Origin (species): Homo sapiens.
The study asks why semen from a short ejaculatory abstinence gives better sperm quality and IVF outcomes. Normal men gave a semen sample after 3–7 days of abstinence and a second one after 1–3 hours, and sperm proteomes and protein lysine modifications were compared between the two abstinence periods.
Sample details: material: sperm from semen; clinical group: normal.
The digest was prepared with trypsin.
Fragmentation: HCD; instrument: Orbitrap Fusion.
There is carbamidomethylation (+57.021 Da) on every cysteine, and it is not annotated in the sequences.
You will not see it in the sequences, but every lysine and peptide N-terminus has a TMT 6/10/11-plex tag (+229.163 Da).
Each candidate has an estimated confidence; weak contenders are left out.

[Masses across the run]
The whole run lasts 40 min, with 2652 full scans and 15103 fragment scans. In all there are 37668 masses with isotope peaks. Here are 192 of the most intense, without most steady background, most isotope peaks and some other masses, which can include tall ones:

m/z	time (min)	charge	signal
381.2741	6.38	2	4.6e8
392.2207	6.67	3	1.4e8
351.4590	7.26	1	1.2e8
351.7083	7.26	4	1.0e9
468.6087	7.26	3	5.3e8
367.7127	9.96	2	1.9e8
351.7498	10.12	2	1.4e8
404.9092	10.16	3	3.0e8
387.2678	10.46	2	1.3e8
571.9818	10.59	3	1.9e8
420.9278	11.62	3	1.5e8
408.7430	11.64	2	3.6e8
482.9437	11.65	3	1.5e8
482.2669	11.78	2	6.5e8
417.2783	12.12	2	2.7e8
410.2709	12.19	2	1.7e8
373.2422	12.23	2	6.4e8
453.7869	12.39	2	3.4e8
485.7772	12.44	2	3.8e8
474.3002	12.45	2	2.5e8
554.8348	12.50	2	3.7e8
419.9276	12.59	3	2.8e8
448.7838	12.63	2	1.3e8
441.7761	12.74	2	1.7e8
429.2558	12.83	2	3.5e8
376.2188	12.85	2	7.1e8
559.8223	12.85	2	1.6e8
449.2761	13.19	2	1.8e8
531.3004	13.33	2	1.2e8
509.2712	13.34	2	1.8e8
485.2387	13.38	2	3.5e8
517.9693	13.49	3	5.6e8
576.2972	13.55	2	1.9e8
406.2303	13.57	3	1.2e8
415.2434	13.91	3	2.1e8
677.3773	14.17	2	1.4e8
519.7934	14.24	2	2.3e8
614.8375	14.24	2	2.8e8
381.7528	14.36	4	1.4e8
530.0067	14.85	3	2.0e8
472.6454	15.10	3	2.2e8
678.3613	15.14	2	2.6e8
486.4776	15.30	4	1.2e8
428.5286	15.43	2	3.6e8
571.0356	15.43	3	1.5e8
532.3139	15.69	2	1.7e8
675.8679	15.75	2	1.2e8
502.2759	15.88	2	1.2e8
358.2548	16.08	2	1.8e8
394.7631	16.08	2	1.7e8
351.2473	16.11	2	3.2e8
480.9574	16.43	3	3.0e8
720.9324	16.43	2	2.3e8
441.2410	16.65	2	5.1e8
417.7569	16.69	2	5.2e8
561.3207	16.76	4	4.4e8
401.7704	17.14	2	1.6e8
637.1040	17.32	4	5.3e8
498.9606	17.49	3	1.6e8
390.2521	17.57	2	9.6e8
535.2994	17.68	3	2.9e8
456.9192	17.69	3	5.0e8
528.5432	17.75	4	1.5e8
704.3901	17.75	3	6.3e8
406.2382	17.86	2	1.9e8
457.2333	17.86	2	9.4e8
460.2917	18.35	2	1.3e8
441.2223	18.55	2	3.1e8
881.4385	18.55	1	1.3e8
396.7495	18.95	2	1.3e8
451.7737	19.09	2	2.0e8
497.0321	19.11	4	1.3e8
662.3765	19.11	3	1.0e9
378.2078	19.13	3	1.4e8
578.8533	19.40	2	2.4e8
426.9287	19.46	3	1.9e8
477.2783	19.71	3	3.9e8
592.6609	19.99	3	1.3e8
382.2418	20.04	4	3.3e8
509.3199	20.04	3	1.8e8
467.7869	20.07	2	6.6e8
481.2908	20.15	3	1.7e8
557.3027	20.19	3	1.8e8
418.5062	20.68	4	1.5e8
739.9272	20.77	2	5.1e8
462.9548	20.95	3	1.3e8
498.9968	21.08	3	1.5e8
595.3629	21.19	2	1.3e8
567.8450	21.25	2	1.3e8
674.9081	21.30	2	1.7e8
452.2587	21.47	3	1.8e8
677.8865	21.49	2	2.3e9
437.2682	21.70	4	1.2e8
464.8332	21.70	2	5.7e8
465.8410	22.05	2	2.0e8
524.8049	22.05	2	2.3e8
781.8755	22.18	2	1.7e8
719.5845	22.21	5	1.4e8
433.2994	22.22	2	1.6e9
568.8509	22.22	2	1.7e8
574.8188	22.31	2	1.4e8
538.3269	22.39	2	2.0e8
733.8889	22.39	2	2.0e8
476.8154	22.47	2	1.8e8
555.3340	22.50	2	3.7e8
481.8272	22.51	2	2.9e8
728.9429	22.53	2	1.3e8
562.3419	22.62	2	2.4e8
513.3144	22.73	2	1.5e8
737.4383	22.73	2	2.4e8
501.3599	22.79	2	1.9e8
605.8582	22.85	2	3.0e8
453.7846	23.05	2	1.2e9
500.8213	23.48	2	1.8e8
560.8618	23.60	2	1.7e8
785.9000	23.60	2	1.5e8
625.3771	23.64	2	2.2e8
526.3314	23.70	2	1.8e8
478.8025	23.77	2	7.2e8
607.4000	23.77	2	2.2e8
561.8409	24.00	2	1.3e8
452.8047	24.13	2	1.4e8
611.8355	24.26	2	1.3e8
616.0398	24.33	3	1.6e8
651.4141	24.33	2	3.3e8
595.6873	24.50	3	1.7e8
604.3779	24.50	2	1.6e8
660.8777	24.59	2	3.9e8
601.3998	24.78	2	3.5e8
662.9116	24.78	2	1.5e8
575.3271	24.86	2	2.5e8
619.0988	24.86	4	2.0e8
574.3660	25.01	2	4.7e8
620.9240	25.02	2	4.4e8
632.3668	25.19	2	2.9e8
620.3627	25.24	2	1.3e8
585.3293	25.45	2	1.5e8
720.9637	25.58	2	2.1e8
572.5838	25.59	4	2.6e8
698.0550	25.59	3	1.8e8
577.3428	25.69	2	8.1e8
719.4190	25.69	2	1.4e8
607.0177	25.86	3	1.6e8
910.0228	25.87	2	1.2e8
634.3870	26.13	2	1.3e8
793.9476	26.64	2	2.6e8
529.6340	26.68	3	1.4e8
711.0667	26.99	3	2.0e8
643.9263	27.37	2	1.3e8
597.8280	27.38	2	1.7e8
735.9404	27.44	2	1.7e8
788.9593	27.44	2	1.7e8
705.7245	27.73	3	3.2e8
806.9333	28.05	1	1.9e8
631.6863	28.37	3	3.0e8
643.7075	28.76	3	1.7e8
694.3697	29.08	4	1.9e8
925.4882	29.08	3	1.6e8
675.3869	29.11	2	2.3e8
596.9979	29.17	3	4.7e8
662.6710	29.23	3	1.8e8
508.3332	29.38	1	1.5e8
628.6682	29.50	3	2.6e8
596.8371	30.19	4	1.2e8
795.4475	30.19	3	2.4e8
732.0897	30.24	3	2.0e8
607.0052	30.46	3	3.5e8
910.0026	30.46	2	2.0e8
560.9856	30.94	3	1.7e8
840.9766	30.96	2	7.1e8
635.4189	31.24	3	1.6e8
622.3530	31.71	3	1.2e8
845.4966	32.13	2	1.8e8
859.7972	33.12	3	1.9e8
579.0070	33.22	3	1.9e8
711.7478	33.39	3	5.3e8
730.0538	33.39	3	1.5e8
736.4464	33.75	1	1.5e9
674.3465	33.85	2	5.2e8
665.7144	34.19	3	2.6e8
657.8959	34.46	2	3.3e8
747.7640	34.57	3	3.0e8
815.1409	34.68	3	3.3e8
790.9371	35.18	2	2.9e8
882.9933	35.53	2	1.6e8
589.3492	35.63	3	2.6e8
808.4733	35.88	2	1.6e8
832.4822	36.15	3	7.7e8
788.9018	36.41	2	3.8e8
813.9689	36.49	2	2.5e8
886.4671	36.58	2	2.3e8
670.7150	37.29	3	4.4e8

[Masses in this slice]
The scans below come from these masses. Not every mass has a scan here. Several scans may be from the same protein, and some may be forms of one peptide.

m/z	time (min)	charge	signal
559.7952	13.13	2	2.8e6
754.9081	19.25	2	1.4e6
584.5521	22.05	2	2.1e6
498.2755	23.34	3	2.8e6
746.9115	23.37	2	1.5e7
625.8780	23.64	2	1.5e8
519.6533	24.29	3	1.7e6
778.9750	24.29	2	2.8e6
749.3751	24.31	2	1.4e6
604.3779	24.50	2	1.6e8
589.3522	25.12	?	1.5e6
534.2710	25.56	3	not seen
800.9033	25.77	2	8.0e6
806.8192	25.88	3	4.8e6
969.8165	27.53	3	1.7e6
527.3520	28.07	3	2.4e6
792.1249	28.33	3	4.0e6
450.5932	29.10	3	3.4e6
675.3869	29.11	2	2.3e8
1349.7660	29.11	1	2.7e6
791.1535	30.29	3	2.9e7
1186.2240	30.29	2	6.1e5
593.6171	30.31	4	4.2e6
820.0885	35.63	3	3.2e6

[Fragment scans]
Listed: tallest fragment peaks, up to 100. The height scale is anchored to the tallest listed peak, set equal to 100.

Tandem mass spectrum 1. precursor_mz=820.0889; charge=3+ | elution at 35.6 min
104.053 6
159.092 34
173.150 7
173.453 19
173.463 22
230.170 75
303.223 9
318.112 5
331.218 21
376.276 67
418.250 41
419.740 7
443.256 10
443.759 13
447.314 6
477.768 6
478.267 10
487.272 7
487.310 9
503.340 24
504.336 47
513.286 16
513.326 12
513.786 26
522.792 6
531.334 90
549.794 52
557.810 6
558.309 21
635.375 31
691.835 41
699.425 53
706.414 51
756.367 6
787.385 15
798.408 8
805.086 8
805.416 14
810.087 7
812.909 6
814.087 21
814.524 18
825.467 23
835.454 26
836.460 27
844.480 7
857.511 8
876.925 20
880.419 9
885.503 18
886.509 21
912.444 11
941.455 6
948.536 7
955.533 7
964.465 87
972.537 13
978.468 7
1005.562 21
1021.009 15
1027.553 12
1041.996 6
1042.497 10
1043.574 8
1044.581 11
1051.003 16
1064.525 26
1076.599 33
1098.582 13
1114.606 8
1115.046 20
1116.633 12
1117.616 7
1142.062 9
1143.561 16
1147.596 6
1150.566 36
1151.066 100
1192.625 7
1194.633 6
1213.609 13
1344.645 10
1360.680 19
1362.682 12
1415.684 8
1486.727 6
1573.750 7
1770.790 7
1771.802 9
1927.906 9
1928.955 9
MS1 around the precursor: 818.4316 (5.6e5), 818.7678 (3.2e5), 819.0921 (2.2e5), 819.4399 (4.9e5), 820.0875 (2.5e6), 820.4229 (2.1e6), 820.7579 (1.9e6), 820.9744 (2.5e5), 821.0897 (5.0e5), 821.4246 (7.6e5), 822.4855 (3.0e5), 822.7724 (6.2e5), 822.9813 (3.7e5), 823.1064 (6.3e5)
Sequence: no peptide assigned

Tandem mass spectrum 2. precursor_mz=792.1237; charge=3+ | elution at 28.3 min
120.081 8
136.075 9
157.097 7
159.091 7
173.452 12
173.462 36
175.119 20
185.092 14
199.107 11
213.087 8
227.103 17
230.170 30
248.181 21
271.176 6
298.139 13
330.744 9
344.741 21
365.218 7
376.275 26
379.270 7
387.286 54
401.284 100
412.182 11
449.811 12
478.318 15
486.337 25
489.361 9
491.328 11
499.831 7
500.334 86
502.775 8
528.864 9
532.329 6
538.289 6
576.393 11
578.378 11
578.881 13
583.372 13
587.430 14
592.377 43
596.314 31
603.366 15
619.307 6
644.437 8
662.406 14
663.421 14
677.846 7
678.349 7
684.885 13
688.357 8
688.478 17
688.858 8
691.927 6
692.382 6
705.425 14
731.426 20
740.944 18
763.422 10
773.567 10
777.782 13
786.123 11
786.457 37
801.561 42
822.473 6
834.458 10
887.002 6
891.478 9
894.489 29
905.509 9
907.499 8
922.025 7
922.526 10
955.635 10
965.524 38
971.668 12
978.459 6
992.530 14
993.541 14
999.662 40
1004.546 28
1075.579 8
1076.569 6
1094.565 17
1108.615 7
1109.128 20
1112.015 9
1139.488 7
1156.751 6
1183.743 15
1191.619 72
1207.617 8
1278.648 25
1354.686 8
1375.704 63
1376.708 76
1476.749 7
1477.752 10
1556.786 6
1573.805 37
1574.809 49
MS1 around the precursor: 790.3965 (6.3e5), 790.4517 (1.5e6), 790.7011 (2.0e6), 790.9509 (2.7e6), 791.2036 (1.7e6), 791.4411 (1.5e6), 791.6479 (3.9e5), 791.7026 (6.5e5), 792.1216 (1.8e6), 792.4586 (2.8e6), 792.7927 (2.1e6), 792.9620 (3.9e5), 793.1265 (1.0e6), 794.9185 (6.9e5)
Sequence: KTLPTPSPEAYQAMLLR, probability 99%
Explained peaks:
| m/z | ion |
|---|---|
| 401.284 | y3 |
| 500.334 | b5(2+) |
| 1376.708 | y12 M+1 |
| 1191.619 | y10 |
| 1375.704 | y12 |
| 1574.809 | y14 M+1 |
| 592.377 | b7(2+) |
| 801.561 | b3 |
| 999.662 | b5 |
| 965.524 | y8 |
| 786.457 | p-17(3+) |
| 1573.805 | y14 |
| 596.314 | y10(2+) |
| 230.170 | tag ion |
| 894.489 | y7 |
| 1278.648 | y11 |
| 344.741 | b2(2+) |
| 175.119 | y1 |
| 731.426 | y6 |
| 740.944 | b10(2+) |
| 688.478 | b2 |
| 1094.565 | y9 |
| 227.103 | internal PE |
| 1183.743 | b7 |
| 603.366 | y5 |
| 705.425 | b9(2+) |
| 185.092 | internal PS |
| 587.430 | b1 |
| 298.139 | internal PEA |
| 583.372 | b7-18(2+) |
| 971.668 | a5 |
| 449.811 | b4(2+) |
| 199.107 | internal PT |
| 491.328 | b5-18(2+) |
| 786.123 | p-18(3+) |
| 1477.752 | y13 M+1 |
| 922.526 | b13(2+) M+1 |
| 773.567 | a3 |
| 136.075 | immonium Y |
| 688.858 | y12(2+) M+1 |
| 688.357 | y12(2+) |
| 1476.749 | y13 |
| 922.025 | b13(2+) |
| 157.097 | internal PS-28 |
| 532.329 | y4 |
| 1076.569 | y9-18 |
| 822.473 | b11(2+) |
| 271.176 | y2-17 |
| 1556.786 | y14-17 |

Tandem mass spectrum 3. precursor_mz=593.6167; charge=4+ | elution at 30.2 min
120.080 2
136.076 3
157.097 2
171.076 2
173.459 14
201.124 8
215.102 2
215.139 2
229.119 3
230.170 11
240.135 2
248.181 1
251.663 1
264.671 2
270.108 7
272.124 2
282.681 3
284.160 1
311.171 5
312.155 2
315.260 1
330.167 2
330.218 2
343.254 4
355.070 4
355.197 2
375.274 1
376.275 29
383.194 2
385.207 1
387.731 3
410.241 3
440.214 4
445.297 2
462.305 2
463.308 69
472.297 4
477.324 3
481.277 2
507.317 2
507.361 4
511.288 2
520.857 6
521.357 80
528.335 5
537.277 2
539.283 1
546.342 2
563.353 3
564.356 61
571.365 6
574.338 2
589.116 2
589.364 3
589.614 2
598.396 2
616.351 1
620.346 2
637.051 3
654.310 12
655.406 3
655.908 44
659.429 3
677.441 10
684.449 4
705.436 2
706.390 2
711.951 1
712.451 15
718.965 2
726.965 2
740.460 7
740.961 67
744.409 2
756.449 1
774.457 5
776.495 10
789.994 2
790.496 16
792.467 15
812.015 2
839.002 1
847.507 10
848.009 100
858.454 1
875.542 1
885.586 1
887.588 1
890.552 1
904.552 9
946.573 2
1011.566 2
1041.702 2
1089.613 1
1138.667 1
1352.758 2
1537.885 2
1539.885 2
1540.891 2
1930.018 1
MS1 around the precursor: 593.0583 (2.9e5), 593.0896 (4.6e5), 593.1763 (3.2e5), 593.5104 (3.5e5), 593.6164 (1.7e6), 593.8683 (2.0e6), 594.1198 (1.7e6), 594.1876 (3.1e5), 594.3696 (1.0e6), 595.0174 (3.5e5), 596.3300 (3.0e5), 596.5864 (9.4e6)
Sequence: IEVIKPGDLGVDLTSK, probability 99%
Explained peaks:
| m/z | ion |
|---|---|
| 848.009 | b12(2+) |
| 521.357 | b5(2+) |
| 463.308 | y2 |
| 740.961 | b10(2+) |
| 564.356 | y3 |
| 655.908 | b8(2+) |
| 376.275 | y1 |
| 790.496 | b11(2+) |
| 712.451 | b9(2+) |
| 792.467 | y5 |
| 230.170 | tag ion |
| 677.441 | y4 |
| 904.552 | b13(2+) |
| 201.124 | internal EV-28 |
| 270.108 | internal PGD |
| 571.365 | b3 |
| 774.457 | y5-18 |
| 472.297 | b2 |
| 343.254 | b1 |
| 440.214 | internal PGDLG |
| 684.449 | b4 |
| 387.731 | y5-18(2+) |
| 229.119 | internal EV |
| 589.364 | p-17(4+) |
| 659.429 | y4-18 |
| 282.681 | y3(2+) |
| 215.139 | internal LT |
| 1041.702 | b5 |
| 330.167 | internal DLT |
| 589.614 | p-17(4+) M+1 |
| 157.097 | internal GV |
| 272.124 | internal GVD |
| 546.342 | y3-18 |
| 598.396 | b7(2+) |
| 589.116 | p-18(4+) |
| 383.194 | internal PGDL |
| 445.297 | y2-18 |
| 312.155 | internal DLT-18 |
| 330.218 | y4-18(2+) |
| 215.102 | internal VD |
| 385.207 | internal DLGV |
| 839.002 | b12-18(2+) |
| 539.283 | internal PGDLGV |
| 315.260 | a1 |

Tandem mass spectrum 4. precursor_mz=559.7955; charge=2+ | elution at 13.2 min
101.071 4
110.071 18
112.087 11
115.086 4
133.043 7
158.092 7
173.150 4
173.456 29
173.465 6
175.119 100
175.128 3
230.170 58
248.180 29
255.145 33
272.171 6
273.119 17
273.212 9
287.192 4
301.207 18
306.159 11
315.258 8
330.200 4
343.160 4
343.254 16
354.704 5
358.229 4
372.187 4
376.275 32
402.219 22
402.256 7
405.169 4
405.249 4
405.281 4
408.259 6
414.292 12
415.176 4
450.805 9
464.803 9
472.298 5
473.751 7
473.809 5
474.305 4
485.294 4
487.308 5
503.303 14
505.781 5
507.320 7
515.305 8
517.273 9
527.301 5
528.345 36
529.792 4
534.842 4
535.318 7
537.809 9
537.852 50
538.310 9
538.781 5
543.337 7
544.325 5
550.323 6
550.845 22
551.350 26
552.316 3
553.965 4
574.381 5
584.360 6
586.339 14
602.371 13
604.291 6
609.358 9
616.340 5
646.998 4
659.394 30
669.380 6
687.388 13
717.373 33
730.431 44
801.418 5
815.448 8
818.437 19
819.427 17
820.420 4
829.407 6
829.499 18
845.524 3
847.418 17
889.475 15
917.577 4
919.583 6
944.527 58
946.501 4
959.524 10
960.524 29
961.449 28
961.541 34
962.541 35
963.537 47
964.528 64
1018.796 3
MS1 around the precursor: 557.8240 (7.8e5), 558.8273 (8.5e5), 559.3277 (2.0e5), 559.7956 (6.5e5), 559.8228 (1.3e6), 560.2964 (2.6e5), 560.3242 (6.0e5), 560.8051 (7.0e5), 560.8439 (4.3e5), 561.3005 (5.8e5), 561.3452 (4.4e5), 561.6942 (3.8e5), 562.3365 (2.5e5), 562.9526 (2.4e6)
Sequence: GDLATCPR, probability 99%
Explained peaks:
| m/z | ion |
|---|---|
| 175.119 | y1 |
| 230.170 | tag ion |
| 717.373 | y6 |
| 255.145 | y2-17 |
| 402.219 | b2 |
| 847.418 | b6 |
| 819.427 | a6 |
| 586.339 | b4 |
| 687.388 | b5 |
| 112.087 | immonium R-17 |
| 515.305 | b3 |
| 158.092 | y1-17 |
| 133.043 | immonium C(cam) |
| 669.380 | b5-18 |
| 604.291 | y5 |
| 829.407 | b6-18 |
| 272.171 | y2 |
| 487.308 | a3 |
| 287.192 | b1 |
| 415.176 | y3-17 |
Likely interfering peptide: ATTVGAVDR [z=2] - b2 402.256, b3 503.303, y5 517.273, b4 602.371, y6 616.340, b5 659.394, b6 730.431, y8 818.437, b7 829.499, b8 944.527

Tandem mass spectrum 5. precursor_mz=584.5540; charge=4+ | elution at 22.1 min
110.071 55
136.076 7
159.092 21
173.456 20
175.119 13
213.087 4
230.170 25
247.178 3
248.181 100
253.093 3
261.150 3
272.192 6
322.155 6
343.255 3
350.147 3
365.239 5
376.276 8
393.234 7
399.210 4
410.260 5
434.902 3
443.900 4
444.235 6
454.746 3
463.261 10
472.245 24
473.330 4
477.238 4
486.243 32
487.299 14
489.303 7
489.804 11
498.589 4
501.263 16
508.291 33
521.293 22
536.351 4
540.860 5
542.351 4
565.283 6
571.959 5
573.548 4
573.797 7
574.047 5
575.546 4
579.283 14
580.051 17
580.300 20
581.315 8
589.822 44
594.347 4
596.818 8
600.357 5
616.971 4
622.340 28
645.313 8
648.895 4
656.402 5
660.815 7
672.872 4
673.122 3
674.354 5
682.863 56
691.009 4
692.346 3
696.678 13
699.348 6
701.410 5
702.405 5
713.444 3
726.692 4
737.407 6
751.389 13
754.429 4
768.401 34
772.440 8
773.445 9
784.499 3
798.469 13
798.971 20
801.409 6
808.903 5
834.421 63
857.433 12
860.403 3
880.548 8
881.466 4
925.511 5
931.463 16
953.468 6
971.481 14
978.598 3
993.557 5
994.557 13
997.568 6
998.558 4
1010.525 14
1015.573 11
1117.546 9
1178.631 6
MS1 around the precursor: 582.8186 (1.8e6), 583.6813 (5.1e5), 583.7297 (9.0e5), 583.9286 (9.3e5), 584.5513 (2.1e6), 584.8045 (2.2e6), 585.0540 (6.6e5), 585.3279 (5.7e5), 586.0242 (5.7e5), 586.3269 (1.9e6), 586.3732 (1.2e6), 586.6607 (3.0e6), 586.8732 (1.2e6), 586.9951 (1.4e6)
Sequence: YQTPDHWYPSDLQARAR isolated at M+2, probability 90%
Explained peaks:
| m/z | ion |
|---|---|
| 834.421 | b5 |
| 110.071 | immonium H |
| 486.243 | b6(2+) |
| 622.340 | b3 |
| 230.170 | tag ion |
| 521.293 | b2 |
| 159.092 | immonium W |
| 580.300 | y10-17(2+) |
| 579.283 | b7(2+) |
| 971.481 | b6 |
| 696.678 | b15(3+) |
| 175.119 | y1 |
| 393.234 | b1 |
| 136.076 | immonium Y |
| 660.815 | b8(2+) |
| 953.468 | b6-18 |
| 365.239 | a1 |
| 594.347 | a3 |
| 477.238 | b6-18(2+) |
| 350.147 | internal PDH |

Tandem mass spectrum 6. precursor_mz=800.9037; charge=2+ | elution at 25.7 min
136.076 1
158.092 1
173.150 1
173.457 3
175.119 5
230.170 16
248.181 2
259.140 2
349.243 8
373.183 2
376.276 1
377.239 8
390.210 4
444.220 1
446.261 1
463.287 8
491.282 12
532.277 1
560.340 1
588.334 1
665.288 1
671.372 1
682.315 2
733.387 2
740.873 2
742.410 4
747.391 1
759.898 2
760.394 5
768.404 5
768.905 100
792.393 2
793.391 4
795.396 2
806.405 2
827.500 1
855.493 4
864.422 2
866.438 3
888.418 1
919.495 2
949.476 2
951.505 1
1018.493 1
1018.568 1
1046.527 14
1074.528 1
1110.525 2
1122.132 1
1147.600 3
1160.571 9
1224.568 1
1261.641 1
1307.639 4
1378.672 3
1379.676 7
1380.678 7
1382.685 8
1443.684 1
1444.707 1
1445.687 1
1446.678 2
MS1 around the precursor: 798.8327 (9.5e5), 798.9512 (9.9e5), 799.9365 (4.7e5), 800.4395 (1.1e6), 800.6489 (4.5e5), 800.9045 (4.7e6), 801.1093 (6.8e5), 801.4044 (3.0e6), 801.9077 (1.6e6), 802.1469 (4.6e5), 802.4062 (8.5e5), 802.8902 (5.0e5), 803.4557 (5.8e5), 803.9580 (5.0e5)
Sequence: FNPM[Oxidation]AIYENTR, probability 99%
Explained peaks:
| m/z | ion |
|---|---|
| 768.905 | p-64(2+) |
| 230.170 | tag ion |
| 1046.527 | y9-64 |
| 491.282 | b2 |
| 1160.571 | y10-64 |
| 349.243 | a1 |
| 377.239 | b1 |
| 463.287 | a2 |
| 175.119 | y1 |
| 742.410 | b5-64 |
| 1307.639 | b9-18 |
| 855.493 | b6-64 |
| 390.210 | y3 |
| 866.438 | y7 |
| 1147.600 | b8-64 |
| 1110.525 | y9 |
| 682.315 | y5 |
| 949.476 | y8-64 |
| 806.405 | b5 |
| 919.495 | b6 |
| 795.396 | y6 |
| 259.140 | y2-17 |
| 792.393 | p-17(2+) |
| 373.183 | y3-17 |
| 671.372 | b4-64 |
| 665.288 | y5-17 |
| 560.340 | a3 |
| 1261.641 | b9-64 |
| 136.076 | immonium Y |
| 1224.568 | y10 |
| 158.092 | y1-17 |
| 588.334 | b3 |

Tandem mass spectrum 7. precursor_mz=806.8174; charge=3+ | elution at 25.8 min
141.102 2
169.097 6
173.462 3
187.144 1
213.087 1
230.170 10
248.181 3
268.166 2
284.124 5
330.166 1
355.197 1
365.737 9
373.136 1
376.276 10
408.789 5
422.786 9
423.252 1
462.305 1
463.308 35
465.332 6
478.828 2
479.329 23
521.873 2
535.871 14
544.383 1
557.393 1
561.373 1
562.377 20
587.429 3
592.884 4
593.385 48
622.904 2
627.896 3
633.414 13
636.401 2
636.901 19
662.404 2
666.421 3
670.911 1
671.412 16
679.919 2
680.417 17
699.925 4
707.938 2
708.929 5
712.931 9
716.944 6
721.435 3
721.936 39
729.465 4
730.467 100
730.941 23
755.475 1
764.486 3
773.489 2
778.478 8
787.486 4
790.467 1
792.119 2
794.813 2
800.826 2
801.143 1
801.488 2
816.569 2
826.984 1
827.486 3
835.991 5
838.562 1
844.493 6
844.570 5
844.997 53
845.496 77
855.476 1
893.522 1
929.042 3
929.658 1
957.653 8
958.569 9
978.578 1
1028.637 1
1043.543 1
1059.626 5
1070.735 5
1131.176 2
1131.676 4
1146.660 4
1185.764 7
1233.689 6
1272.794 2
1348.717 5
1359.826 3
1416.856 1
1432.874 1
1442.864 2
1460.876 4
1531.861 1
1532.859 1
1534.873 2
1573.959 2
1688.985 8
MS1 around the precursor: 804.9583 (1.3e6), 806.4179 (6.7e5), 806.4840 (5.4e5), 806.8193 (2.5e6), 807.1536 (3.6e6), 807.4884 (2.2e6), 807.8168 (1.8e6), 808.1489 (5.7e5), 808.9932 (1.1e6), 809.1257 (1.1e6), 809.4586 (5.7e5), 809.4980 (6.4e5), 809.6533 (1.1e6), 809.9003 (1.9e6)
Sequence: KGSLLIDSSTIDPAVSK, probability 99%
Explained peaks:
| m/z | ion |
|---|---|
| 730.467 | y5 |
| 845.496 | y6 |
| 844.997 | b12(2+) |
| 593.385 | b7(2+) |
| 721.936 | b10-18(2+) |
| 463.308 | y2 |
| 479.329 | b5(2+) |
| 730.941 | b10(2+) |
| 562.377 | y3 |
| 636.901 | b8(2+) |
| 680.417 | b9(2+) |
| 671.412 | b9-18(2+) |
| 535.871 | b6(2+) |
| 633.414 | y4 |
| 230.170 | tag ion |
| 376.276 | y1 |
| 365.737 | y5(2+) |
| 958.569 | y7 |
| 422.786 | b4(2+) |
| 778.478 | b11-18(2+) |
| 957.653 | b5 |
| 1688.985 | b12 |
| 1185.764 | b7 |
| 844.493 | y14(2+) |
| 1233.689 | y10 |
| 169.097 | internal PA |
| 1070.735 | b6 |
| 1059.626 | y8 |
| 835.991 | b12-18(2+) |
| 284.124 | internal DPA |
| 1348.717 | y11 |
| 844.570 | b4 |
| 1146.660 | y9 |
| 787.486 | b11(2+) |
| 1460.876 | b10 |
| 827.486 | y6-18 |
| 587.429 | b1 |
| 929.042 | b14(2+) |
| 627.896 | b8-18(2+) |
| 1359.826 | b9 |
| 1272.794 | b8 |
| 268.166 | internal PAV |
| 141.102 | internal PA-28 |
| 1442.864 | b10-18 |
| 816.569 | a4 |
| 1573.959 | b11 |
| 1432.874 | a10 |
| 801.143 | p-17(3+) |
| 929.658 | a5 |
| 978.578 | b15(2+) |
| 355.197 | internal PAVS |
| 423.252 | y6(2+) |
| 330.166 | internal TID |
| 213.087 | internal DP |
| 893.522 | b13(2+) |

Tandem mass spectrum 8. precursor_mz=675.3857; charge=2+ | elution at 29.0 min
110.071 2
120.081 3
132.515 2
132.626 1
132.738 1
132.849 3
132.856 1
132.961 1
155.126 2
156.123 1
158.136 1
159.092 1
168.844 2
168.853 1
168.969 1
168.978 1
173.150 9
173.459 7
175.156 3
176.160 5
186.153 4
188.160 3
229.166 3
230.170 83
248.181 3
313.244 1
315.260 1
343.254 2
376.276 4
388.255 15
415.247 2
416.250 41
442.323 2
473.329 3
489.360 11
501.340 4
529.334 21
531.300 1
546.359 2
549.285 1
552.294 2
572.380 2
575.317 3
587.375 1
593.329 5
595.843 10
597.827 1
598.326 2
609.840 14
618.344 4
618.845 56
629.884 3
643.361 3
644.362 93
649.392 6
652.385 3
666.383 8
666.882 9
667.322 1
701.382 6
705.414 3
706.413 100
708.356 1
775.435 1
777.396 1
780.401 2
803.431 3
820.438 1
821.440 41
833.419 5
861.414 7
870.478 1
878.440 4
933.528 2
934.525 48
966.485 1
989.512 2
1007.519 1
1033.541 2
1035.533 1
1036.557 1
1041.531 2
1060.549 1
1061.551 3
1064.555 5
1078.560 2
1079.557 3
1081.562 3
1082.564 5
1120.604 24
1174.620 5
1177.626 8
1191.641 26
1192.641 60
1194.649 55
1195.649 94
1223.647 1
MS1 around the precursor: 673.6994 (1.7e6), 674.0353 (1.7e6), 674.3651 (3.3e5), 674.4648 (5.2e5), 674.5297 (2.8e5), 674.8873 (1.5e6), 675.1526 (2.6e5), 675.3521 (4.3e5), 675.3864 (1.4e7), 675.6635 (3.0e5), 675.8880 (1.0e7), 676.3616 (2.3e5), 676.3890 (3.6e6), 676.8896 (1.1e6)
Sequence: WLDGCKL, probability 99%
Explained peaks:
| m/z | ion |
|---|---|
| 706.413 | y4 |
| 644.362 | b3 |
| 230.170 | tag ion |
| 934.525 | y6 |
| 416.250 | b1 |
| 821.440 | y5 |
| 529.334 | b2 |
| 388.255 | a1 |
| 609.840 | b6(2+) |
| 489.360 | y2 |
| 666.882 | p-18(2+) M+1 |
| 666.383 | p-18(2+) |
| 861.414 | b5 |
| 701.382 | b4 |
| 649.392 | y3 |
| 833.419 | a5 |
| 501.340 | a2 |
| 803.431 | y5-18 |
| 575.317 | internal GCK |
| 159.092 | immonium W |

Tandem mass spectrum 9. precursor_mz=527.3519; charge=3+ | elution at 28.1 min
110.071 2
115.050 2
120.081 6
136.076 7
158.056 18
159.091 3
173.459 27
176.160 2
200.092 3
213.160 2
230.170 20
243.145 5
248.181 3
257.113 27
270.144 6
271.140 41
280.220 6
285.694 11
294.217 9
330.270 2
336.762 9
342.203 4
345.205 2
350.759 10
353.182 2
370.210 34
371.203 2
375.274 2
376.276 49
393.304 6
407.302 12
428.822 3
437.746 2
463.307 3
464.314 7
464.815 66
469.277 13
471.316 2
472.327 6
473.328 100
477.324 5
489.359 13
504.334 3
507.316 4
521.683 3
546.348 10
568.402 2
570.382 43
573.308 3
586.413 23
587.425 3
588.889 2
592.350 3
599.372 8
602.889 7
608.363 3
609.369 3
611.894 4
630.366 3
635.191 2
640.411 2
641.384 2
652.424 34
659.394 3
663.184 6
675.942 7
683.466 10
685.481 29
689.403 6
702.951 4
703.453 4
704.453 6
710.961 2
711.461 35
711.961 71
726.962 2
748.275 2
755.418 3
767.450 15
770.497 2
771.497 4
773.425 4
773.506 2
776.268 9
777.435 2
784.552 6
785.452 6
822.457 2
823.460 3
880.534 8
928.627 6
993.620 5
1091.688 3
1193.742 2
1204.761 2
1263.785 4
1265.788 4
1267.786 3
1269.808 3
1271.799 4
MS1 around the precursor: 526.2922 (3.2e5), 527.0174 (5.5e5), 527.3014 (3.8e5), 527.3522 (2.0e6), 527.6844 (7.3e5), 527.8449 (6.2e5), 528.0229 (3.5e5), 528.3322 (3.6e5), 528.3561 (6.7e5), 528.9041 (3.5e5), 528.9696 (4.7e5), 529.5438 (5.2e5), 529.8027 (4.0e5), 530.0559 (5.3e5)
Sequence: KLVEYLK, probability 95%
Explained peaks:
| m/z | ion |
|---|---|
| 464.815 | b4(2+) |
| 376.276 | y1 |
| 652.424 | y3 |
| 230.170 | tag ion |
| 489.359 | y2 |
| 350.759 | b2(2+) |
| 546.348 | b5(2+) |
| 294.217 | b1(2+) |
| 880.534 | y5 |
| 136.076 | immonium Y |
| 602.889 | b6(2+) |
| 928.627 | b4 |
| 993.620 | y6 |
| 342.203 | internal LVE |
| 1091.688 | b5 |
| 587.425 | b1 |
| 1204.761 | b6 |

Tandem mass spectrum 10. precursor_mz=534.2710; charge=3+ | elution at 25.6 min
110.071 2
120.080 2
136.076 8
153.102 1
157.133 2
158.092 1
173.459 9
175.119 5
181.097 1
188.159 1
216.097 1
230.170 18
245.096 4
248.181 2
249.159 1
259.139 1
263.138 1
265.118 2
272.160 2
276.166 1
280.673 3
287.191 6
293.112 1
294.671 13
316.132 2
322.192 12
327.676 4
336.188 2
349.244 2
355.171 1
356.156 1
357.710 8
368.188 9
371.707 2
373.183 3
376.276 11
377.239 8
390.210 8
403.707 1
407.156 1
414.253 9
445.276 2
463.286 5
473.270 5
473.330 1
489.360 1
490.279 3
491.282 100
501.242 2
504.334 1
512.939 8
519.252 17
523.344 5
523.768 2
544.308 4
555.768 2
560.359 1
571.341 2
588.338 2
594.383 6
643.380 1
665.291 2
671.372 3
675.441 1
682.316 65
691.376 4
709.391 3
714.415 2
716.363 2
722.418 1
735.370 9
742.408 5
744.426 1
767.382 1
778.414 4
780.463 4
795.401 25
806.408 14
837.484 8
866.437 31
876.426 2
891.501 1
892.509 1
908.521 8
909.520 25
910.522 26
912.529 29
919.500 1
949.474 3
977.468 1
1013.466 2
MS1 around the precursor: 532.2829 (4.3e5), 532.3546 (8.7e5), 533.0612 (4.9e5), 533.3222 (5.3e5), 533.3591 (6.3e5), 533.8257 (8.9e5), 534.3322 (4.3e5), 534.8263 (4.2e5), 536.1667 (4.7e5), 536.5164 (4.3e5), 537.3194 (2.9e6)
The same neutral mass as scan 6, in a different charge state and at about the same time. Shared peaks include that scan's b3, b5, b6, y1, y3, y5, y6 and y7.
Sequence: FNPM[Oxidation]AIYENTR, probability 99%
Explained peaks:
| m/z | ion |
|---|---|
| 491.282 | b2 |
| 682.316 | y5 |
| 866.437 | y7 |
| 795.401 | y6 |
| 230.170 | tag ion |
| 519.252 | y4 |
| 806.408 | b5 |
| 735.370 | b4 |
| 512.939 | p-64(3+) |
| 136.076 | immonium Y |
| 377.239 | b1 |
| 390.210 | y3 |
| 473.270 | b2-18 |
| 175.119 | y1 |
| 742.408 | b5-64 |
| 463.286 | a2 |
| 778.414 | a5 |
| 245.096 | internal PM[Oxidation] |
| 671.372 | b4-64 |
| 373.183 | y3-17 |
| 949.474 | y8-64 |
| 316.132 | internal PM[Oxidation]A |
| 555.768 | y9(2+) |
| 665.291 | y5-17 |
| 120.080 | immonium F |
| 349.244 | a1 |
| 501.242 | y4-18 |
| 588.338 | b3 |
| 1013.466 | y8 |
| 523.768 | y9-64(2+) |
| 265.118 | internal YE-28 |
| 407.156 | internal YEN |
| 919.500 | b6 |
| 259.139 | y2-17 |
| 158.092 | y1-17 |
| 276.166 | y2 |
| 293.112 | internal YE |
| 216.097 | internal NT |
| 891.501 | a6 |

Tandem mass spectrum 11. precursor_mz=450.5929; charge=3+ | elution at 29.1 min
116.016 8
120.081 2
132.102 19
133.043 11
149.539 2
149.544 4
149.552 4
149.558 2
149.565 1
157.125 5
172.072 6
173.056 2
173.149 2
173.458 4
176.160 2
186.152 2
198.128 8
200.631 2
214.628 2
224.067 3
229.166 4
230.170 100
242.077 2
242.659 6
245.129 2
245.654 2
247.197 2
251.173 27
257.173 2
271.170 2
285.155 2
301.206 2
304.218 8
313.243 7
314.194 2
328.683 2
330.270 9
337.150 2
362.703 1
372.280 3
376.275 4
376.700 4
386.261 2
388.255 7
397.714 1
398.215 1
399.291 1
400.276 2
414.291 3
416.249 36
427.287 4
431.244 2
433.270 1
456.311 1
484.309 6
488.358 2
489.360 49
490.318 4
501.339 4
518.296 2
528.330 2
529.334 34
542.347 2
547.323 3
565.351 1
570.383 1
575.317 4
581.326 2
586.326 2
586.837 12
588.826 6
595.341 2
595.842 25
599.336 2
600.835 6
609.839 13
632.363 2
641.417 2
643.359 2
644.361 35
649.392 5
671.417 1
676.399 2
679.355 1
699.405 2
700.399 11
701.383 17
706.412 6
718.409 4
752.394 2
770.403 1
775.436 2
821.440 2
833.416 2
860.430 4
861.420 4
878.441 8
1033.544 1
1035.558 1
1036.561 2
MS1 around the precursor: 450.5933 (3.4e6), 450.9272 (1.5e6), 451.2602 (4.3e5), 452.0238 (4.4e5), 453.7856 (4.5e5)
Same neutral mass as scan 8, at another charge and at about the same time. Recurring here: scan 8's b3, b4, b5, b6(2+), y2, y3, y4 and y5.
Sequence: WLDGCKL, probability 99%
Explained peaks:
| m/z | ion |
|---|---|
| 230.170 | tag ion |
| 489.360 | y2 |
| 416.249 | b1 |
| 644.361 | b3 |
| 529.334 | b2 |
| 132.102 | y1 |
| 701.383 | b4 |
| 609.839 | b6(2+) |
| 133.043 | immonium C(cam) |
| 388.255 | a1 |
| 706.412 | y4 |
| 600.835 | b6-18(2+) |
| 649.392 | y3 |
| 501.339 | a2 |
| 575.317 | internal GCK |
| 861.420 | b5 |
| 833.416 | a5 |
| 821.440 | y5 |
| 632.363 | y3-17 |

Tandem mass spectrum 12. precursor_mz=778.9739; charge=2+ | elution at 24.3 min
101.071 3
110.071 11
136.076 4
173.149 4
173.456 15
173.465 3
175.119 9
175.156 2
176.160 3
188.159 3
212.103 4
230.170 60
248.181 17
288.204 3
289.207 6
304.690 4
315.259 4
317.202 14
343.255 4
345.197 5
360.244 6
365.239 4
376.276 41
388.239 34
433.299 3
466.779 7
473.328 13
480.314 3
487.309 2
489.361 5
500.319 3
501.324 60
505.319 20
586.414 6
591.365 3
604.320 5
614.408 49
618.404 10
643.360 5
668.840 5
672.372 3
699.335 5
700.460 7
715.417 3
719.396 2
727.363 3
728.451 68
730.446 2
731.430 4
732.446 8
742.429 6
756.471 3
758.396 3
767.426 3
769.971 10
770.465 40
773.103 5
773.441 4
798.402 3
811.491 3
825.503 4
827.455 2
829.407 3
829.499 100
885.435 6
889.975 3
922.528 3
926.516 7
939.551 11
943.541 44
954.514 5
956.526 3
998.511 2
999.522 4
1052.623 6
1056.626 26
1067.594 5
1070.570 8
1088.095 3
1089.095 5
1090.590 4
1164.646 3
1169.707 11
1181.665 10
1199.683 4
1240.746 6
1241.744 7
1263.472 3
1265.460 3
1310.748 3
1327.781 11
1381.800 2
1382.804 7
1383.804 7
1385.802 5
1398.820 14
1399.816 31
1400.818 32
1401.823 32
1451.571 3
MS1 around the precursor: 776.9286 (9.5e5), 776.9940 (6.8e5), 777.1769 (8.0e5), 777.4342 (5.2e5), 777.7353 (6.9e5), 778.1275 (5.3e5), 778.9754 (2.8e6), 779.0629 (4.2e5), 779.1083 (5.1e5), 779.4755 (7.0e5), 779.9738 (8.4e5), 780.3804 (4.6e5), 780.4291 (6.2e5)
Sequence: SALLNPNLEK, probability 99%
Explained peaks:
| m/z | ion |
|---|---|
| 829.499 | y5 |
| 728.451 | b5 |
| 230.170 | tag ion |
| 501.324 | b3 |
| 614.408 | b4 |
| 943.541 | y6 |
| 376.276 | y1 |
| 770.465 | p-17(2+) |
| 388.239 | b2 |
| 1056.626 | y7 |
| 505.319 | y2 |
| 317.202 | b1 |
| 473.328 | a3 |
| 939.551 | b7 |
| 1169.707 | y8 |
| 769.971 | p-18(2+) |
| 1181.665 | b9 |
| 618.404 | y3 |
| 732.446 | y4 |
| 700.460 | a5 |
| 926.516 | y6-17 |
| 1241.744 | y9 M+1 |
| 586.414 | a4 |
| 1052.623 | b8 |
| 1240.746 | y9 |
| 360.244 | a2 |
| 289.207 | a1 |
| 212.103 | internal NP |
| 825.503 | b6 |
| 811.491 | y5-18 |
| 715.417 | y4-17 |
| 922.528 | b7-17 |
| 1164.646 | b9-17 |
| 487.309 | y2-18 |

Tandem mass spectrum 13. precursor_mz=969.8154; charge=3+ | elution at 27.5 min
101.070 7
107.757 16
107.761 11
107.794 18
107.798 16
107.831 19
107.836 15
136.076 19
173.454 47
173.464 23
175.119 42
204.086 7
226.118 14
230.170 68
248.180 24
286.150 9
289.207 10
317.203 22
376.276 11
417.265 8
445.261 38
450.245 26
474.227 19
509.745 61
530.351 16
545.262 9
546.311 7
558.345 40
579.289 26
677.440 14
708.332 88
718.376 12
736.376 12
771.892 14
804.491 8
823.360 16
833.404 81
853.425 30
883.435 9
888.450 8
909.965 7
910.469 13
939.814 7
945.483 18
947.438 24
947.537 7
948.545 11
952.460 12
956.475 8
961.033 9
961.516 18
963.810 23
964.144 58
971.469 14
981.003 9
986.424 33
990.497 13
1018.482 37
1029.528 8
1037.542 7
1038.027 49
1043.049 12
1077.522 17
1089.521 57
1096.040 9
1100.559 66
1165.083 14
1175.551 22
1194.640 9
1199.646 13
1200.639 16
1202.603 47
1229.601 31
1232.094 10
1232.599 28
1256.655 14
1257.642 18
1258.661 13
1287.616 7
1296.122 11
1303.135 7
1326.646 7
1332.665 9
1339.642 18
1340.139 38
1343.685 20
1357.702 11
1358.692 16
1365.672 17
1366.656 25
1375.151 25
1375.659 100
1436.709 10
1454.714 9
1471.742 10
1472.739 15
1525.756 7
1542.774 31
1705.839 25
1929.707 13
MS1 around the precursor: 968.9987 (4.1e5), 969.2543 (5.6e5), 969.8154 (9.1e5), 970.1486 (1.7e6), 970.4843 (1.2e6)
Sequence: SQICDNAALYAQKYDEEFQR, probability 99%
Explained peaks:
| m/z | ion |
|---|---|
| 708.332 | y5 |
| 833.404 | b5 |
| 230.170 | tag ion |
| 1100.559 | b15(2+) |
| 964.144 | p-17(3+) |
| 1089.521 | b8 |
| 1038.027 | y15(2+) |
| 1202.603 | b9 |
| 175.119 | y1 |
| 558.345 | b3 |
| 445.261 | b2 |
| 1018.482 | b7 |
| 986.424 | y7 |
| 1542.774 | y10 |
| 1229.601 | b17(2+) |
| 853.425 | y11(2+) |
| 1232.599 | y18(2+) M+1 |
| 450.245 | y3 |
| 579.289 | y4 |
| 1705.839 | y11 |
| 947.438 | b6 |
| 963.810 | p-18(3+) |
| 1175.551 | y17(2+) |
| 317.203 | b1 |
| 1343.685 | y8 |
| 136.076 | immonium Y |
| 961.516 | b13(2+) |
| 945.483 | y13(2+) |
| 1365.672 | b10 |
| 823.360 | y6 |
| 530.351 | a3 |
| 1472.739 | y9 M+1 |
| 771.892 | y10(2+) |
| 1165.083 | b16(2+) |
| 910.469 | y12(2+) M+1 |
| 718.376 | b4 |
| 736.376 | y9(2+) |
| 1043.049 | b14(2+) |
| 1296.122 | y19(2+) |
| 1436.709 | b11 |
| 1232.094 | y18(2+) |
| 1471.742 | y9 |
| 289.207 | a1 |
| 981.003 | y14(2+) |
| 1454.714 | y9-17 |
| 286.150 | y2-17 |
| 417.265 | a2 |
| 909.965 | y12(2+) |
| 1326.646 | y8-17 |
| 1287.616 | y19-17(2+) |
| 1303.135 | b18(2+) |
| 1525.756 | y10-17 |
| 101.070 | immonium Q |

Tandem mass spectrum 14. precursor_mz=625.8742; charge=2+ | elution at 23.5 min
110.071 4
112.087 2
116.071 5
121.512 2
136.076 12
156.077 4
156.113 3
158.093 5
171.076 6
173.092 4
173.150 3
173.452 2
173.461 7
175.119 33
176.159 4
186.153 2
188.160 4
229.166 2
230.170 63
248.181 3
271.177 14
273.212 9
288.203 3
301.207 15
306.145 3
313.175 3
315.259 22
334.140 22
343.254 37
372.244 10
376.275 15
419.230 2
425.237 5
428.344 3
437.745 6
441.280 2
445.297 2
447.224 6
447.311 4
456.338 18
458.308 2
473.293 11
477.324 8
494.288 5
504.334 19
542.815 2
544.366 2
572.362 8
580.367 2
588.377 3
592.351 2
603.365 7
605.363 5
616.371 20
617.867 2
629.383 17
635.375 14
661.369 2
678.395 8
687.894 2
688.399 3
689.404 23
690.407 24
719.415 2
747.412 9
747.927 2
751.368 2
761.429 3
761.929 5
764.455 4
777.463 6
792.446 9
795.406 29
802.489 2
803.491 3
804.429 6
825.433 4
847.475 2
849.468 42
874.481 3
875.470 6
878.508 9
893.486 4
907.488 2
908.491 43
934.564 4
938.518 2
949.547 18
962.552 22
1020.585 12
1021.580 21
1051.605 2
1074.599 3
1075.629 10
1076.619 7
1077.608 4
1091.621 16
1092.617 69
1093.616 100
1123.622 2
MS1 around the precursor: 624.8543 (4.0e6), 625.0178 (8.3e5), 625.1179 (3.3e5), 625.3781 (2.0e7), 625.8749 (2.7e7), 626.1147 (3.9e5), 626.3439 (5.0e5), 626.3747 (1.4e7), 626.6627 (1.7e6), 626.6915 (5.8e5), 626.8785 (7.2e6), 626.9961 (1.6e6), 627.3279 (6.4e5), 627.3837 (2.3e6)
Sequence: IICMGAK, probability 95%
Explained peaks:
| m/z | ion |
|---|---|
| 230.170 | tag ion |
| 908.491 | y6 |
| 343.254 | b1 |
| 795.406 | y5 |
| 315.259 | a1 |
| 616.371 | b3 |
| 504.334 | y3 |
| 456.338 | b2 |
| 376.275 | y1 |
| 635.375 | y4 |
| 747.412 | b4 |
| 875.470 | b6 |
| 804.429 | b5 |
| 447.311 | y2 |
| 588.377 | a3 |
| 428.344 | a2 |
| 719.415 | a4 |
| 847.475 | a6 |
Likely interfering peptide: AATVGYGILR [z=2] - y1 175.119, y2 288.203, b2 372.244, y4 458.308, b3 473.293, b4 572.362, b5 629.383, y6 678.395, y7 777.463, b6 792.446, b7 849.468, y8 878.508, y9 949.547, b8 962.552, b9 1075.629

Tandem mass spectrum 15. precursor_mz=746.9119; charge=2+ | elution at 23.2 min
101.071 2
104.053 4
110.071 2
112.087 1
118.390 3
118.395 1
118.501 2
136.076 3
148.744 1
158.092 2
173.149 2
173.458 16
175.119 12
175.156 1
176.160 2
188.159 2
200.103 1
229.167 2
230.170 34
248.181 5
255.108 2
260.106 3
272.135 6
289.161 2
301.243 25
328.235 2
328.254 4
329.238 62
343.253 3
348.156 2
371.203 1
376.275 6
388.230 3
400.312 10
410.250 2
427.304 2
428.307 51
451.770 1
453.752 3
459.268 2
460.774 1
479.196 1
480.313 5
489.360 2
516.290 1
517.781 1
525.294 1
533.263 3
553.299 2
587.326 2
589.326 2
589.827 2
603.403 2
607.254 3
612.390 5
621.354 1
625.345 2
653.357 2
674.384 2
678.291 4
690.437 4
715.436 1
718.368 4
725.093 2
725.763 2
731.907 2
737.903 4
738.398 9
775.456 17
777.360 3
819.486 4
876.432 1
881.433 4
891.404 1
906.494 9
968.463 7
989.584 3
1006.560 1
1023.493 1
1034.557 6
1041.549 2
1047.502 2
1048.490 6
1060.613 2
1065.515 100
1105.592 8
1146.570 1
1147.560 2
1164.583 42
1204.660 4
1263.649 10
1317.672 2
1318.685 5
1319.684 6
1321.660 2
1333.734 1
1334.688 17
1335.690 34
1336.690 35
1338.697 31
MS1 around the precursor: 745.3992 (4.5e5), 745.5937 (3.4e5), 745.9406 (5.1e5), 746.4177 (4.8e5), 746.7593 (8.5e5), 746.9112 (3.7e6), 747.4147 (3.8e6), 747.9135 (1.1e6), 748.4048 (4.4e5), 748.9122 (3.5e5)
Sequence: VVPSYMQAVNR, probability 99%
Explained peaks:
| m/z | ion |
|---|---|
| 1065.515 | y9 |
| 329.238 | b1 |
| 428.307 | b2 |
| 1164.583 | y10 |
| 230.170 | tag ion |
| 301.243 | a1 |
| 775.456 | b5 |
| 175.119 | y1 |
| 400.312 | a2 |
| 738.398 | p-17(2+) |
| 906.494 | b6 |
| 1105.592 | b8 |
| 968.463 | y8 |
| 1048.490 | y9-17 |
| 1034.557 | b7 |
| 272.135 | y2-17 |
| 612.390 | b4 |
| 1204.660 | b9 |
| 718.368 | y6 |
| 678.291 | internal PSYMQA |
| 737.903 | p-18(2+) |
| 104.053 | immonium M |
| 881.433 | y7 |
| 533.263 | y9(2+) |
| 388.230 | y3 |
| 136.076 | immonium Y |
| 260.106 | internal MQ |
| 607.254 | internal PSYMQ |
| 1047.502 | y9-18 |
| 587.326 | y5 |
| 459.268 | y4 |
| 289.161 | y2 |
| 1147.560 | y10-17 |
| 158.092 | y1-17 |
| 348.156 | internal PSY |
| 101.071 | immonium Q |
| 371.203 | y3-17 |
| 1146.570 | y10-18 |
| 200.103 | internal QA |
| 112.087 | immonium R-17 |
| 1006.560 | a7 |
| 479.196 | internal PSYM |
Likely interfering peptide: IHPLETEQAGLESNLK [z=3] - y1 376.275, b2 480.313, y2 489.360, y3 603.403, y4 690.437, y7 989.584, y8 1060.613

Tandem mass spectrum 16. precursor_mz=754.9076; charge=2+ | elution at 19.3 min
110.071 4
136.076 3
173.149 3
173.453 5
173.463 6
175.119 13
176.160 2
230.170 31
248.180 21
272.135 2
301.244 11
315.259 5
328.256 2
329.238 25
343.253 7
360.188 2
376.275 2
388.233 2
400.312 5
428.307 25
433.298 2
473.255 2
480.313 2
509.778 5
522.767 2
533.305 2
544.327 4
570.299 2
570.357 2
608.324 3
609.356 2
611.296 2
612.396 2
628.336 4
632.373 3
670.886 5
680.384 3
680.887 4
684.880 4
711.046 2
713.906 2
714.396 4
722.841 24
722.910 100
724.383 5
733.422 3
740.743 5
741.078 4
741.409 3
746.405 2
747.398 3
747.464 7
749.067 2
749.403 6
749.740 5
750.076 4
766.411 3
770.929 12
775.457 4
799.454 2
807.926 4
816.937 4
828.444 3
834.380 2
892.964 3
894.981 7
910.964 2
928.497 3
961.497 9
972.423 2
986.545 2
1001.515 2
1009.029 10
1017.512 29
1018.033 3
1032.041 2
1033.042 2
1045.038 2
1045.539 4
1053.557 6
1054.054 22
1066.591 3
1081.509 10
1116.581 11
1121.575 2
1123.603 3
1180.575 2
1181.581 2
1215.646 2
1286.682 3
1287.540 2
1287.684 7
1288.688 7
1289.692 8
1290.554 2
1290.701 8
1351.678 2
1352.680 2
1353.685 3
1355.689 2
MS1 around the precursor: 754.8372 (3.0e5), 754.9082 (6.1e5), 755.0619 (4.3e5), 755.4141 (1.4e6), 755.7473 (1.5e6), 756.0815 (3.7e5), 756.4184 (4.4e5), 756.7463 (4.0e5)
Relative to scan 15, this peptide measures about 15.99 Da heavier. The peaks in common include scan 15's b1, b2, b4, b5, y1 and y3. Moved by the same mass: scan 15's b8 to 1121.575, y9 to 1081.509, y10 to 1180.575.
Sequence: VVPSYM[Oxidation]QAVNR, probability 99%
Explained peaks:
| m/z | ion |
|---|---|
| 722.910 | p-64(2+) |
| 230.170 | tag ion |
| 1017.512 | y9-64 |
| 329.238 | b1 |
| 428.307 | b2 |
| 175.119 | y1 |
| 301.244 | a1 |
| 1116.581 | y10-64 |
| 1081.509 | y9 |
| 747.464 | a5 |
| 400.312 | a2 |
| 775.457 | b5 |
| 136.076 | immonium Y |
| 388.233 | y3 |
| 570.299 | y5-17 |
| 272.135 | y2-17 |
| 1121.575 | b8 |
| 612.396 | b4 |
| 986.545 | b7-64 |
| 746.405 | p-17(2+) |
| 1180.575 | y10 |

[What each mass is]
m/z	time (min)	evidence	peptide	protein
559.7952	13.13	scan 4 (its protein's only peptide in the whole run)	GDLATCPR	RETN (rests on one peptide)
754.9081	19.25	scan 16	VVPSYM[Oxidation]QAVNR	IPO4
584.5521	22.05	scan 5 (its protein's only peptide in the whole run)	YQTPDHWYPSDLQARAR isolated at M+2	GSTT2B (or a close relative) (rests on one peptide)
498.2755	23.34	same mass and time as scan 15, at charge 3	VVPSYMQAVNR	IPO4
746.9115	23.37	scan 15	VVPSYMQAVNR	IPO4
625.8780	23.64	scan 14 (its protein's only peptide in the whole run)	IICMGAK	GGCT (rests on one peptide)
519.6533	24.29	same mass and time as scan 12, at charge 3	SALLNPNLEK	LYZL4
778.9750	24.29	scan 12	SALLNPNLEK	LYZL4
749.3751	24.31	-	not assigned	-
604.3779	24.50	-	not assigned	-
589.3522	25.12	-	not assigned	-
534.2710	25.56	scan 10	FNPM[Oxidation]AIYENTR	LYZL4
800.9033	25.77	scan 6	FNPM[Oxidation]AIYENTR	LYZL4
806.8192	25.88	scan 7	KGSLLIDSSTIDPAVSK	HIBADH
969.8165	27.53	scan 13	SQICDNAALYAQKYDEEFQR	CSE1L
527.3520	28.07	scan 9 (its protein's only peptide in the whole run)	KLVEYLK	UGT1A7 (or a close relative) (rests on one peptide)
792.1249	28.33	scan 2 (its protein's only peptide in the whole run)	KTLPTPSPEAYQAMLLR	GSTT2B (or a close relative) (rests on one peptide)
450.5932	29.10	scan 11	WLDGCKL	LYZL4
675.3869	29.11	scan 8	WLDGCKL	LYZL4
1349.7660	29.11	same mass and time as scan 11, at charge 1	WLDGCKL	LYZL4
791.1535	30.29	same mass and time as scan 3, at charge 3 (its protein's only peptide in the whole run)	IEVIKPGDLGVDLTSK	ETFB (rests on one peptide)
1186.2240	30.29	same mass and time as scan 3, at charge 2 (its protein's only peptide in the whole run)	IEVIKPGDLGVDLTSK	ETFB (rests on one peptide)
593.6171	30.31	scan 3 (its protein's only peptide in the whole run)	IEVIKPGDLGVDLTSK	ETFB (rests on one peptide)
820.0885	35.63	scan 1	not assigned	-

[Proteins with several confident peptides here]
- Scans 2 and 5: 2 peptides of Glutathione S-transferase theta-2B (GSTT2B, P0CG30). These scans cover residues 78-94 and 223-239 of its 244 residues. Each could also come from a close relative.
- Scans 6, 8, 10, 11 and 12: 3 peptides of Lysozyme-like protein 4 (LYZL4, Q96KX0). These scans cover residues 57-67, 97-106 and 140-146 of its 146 residues.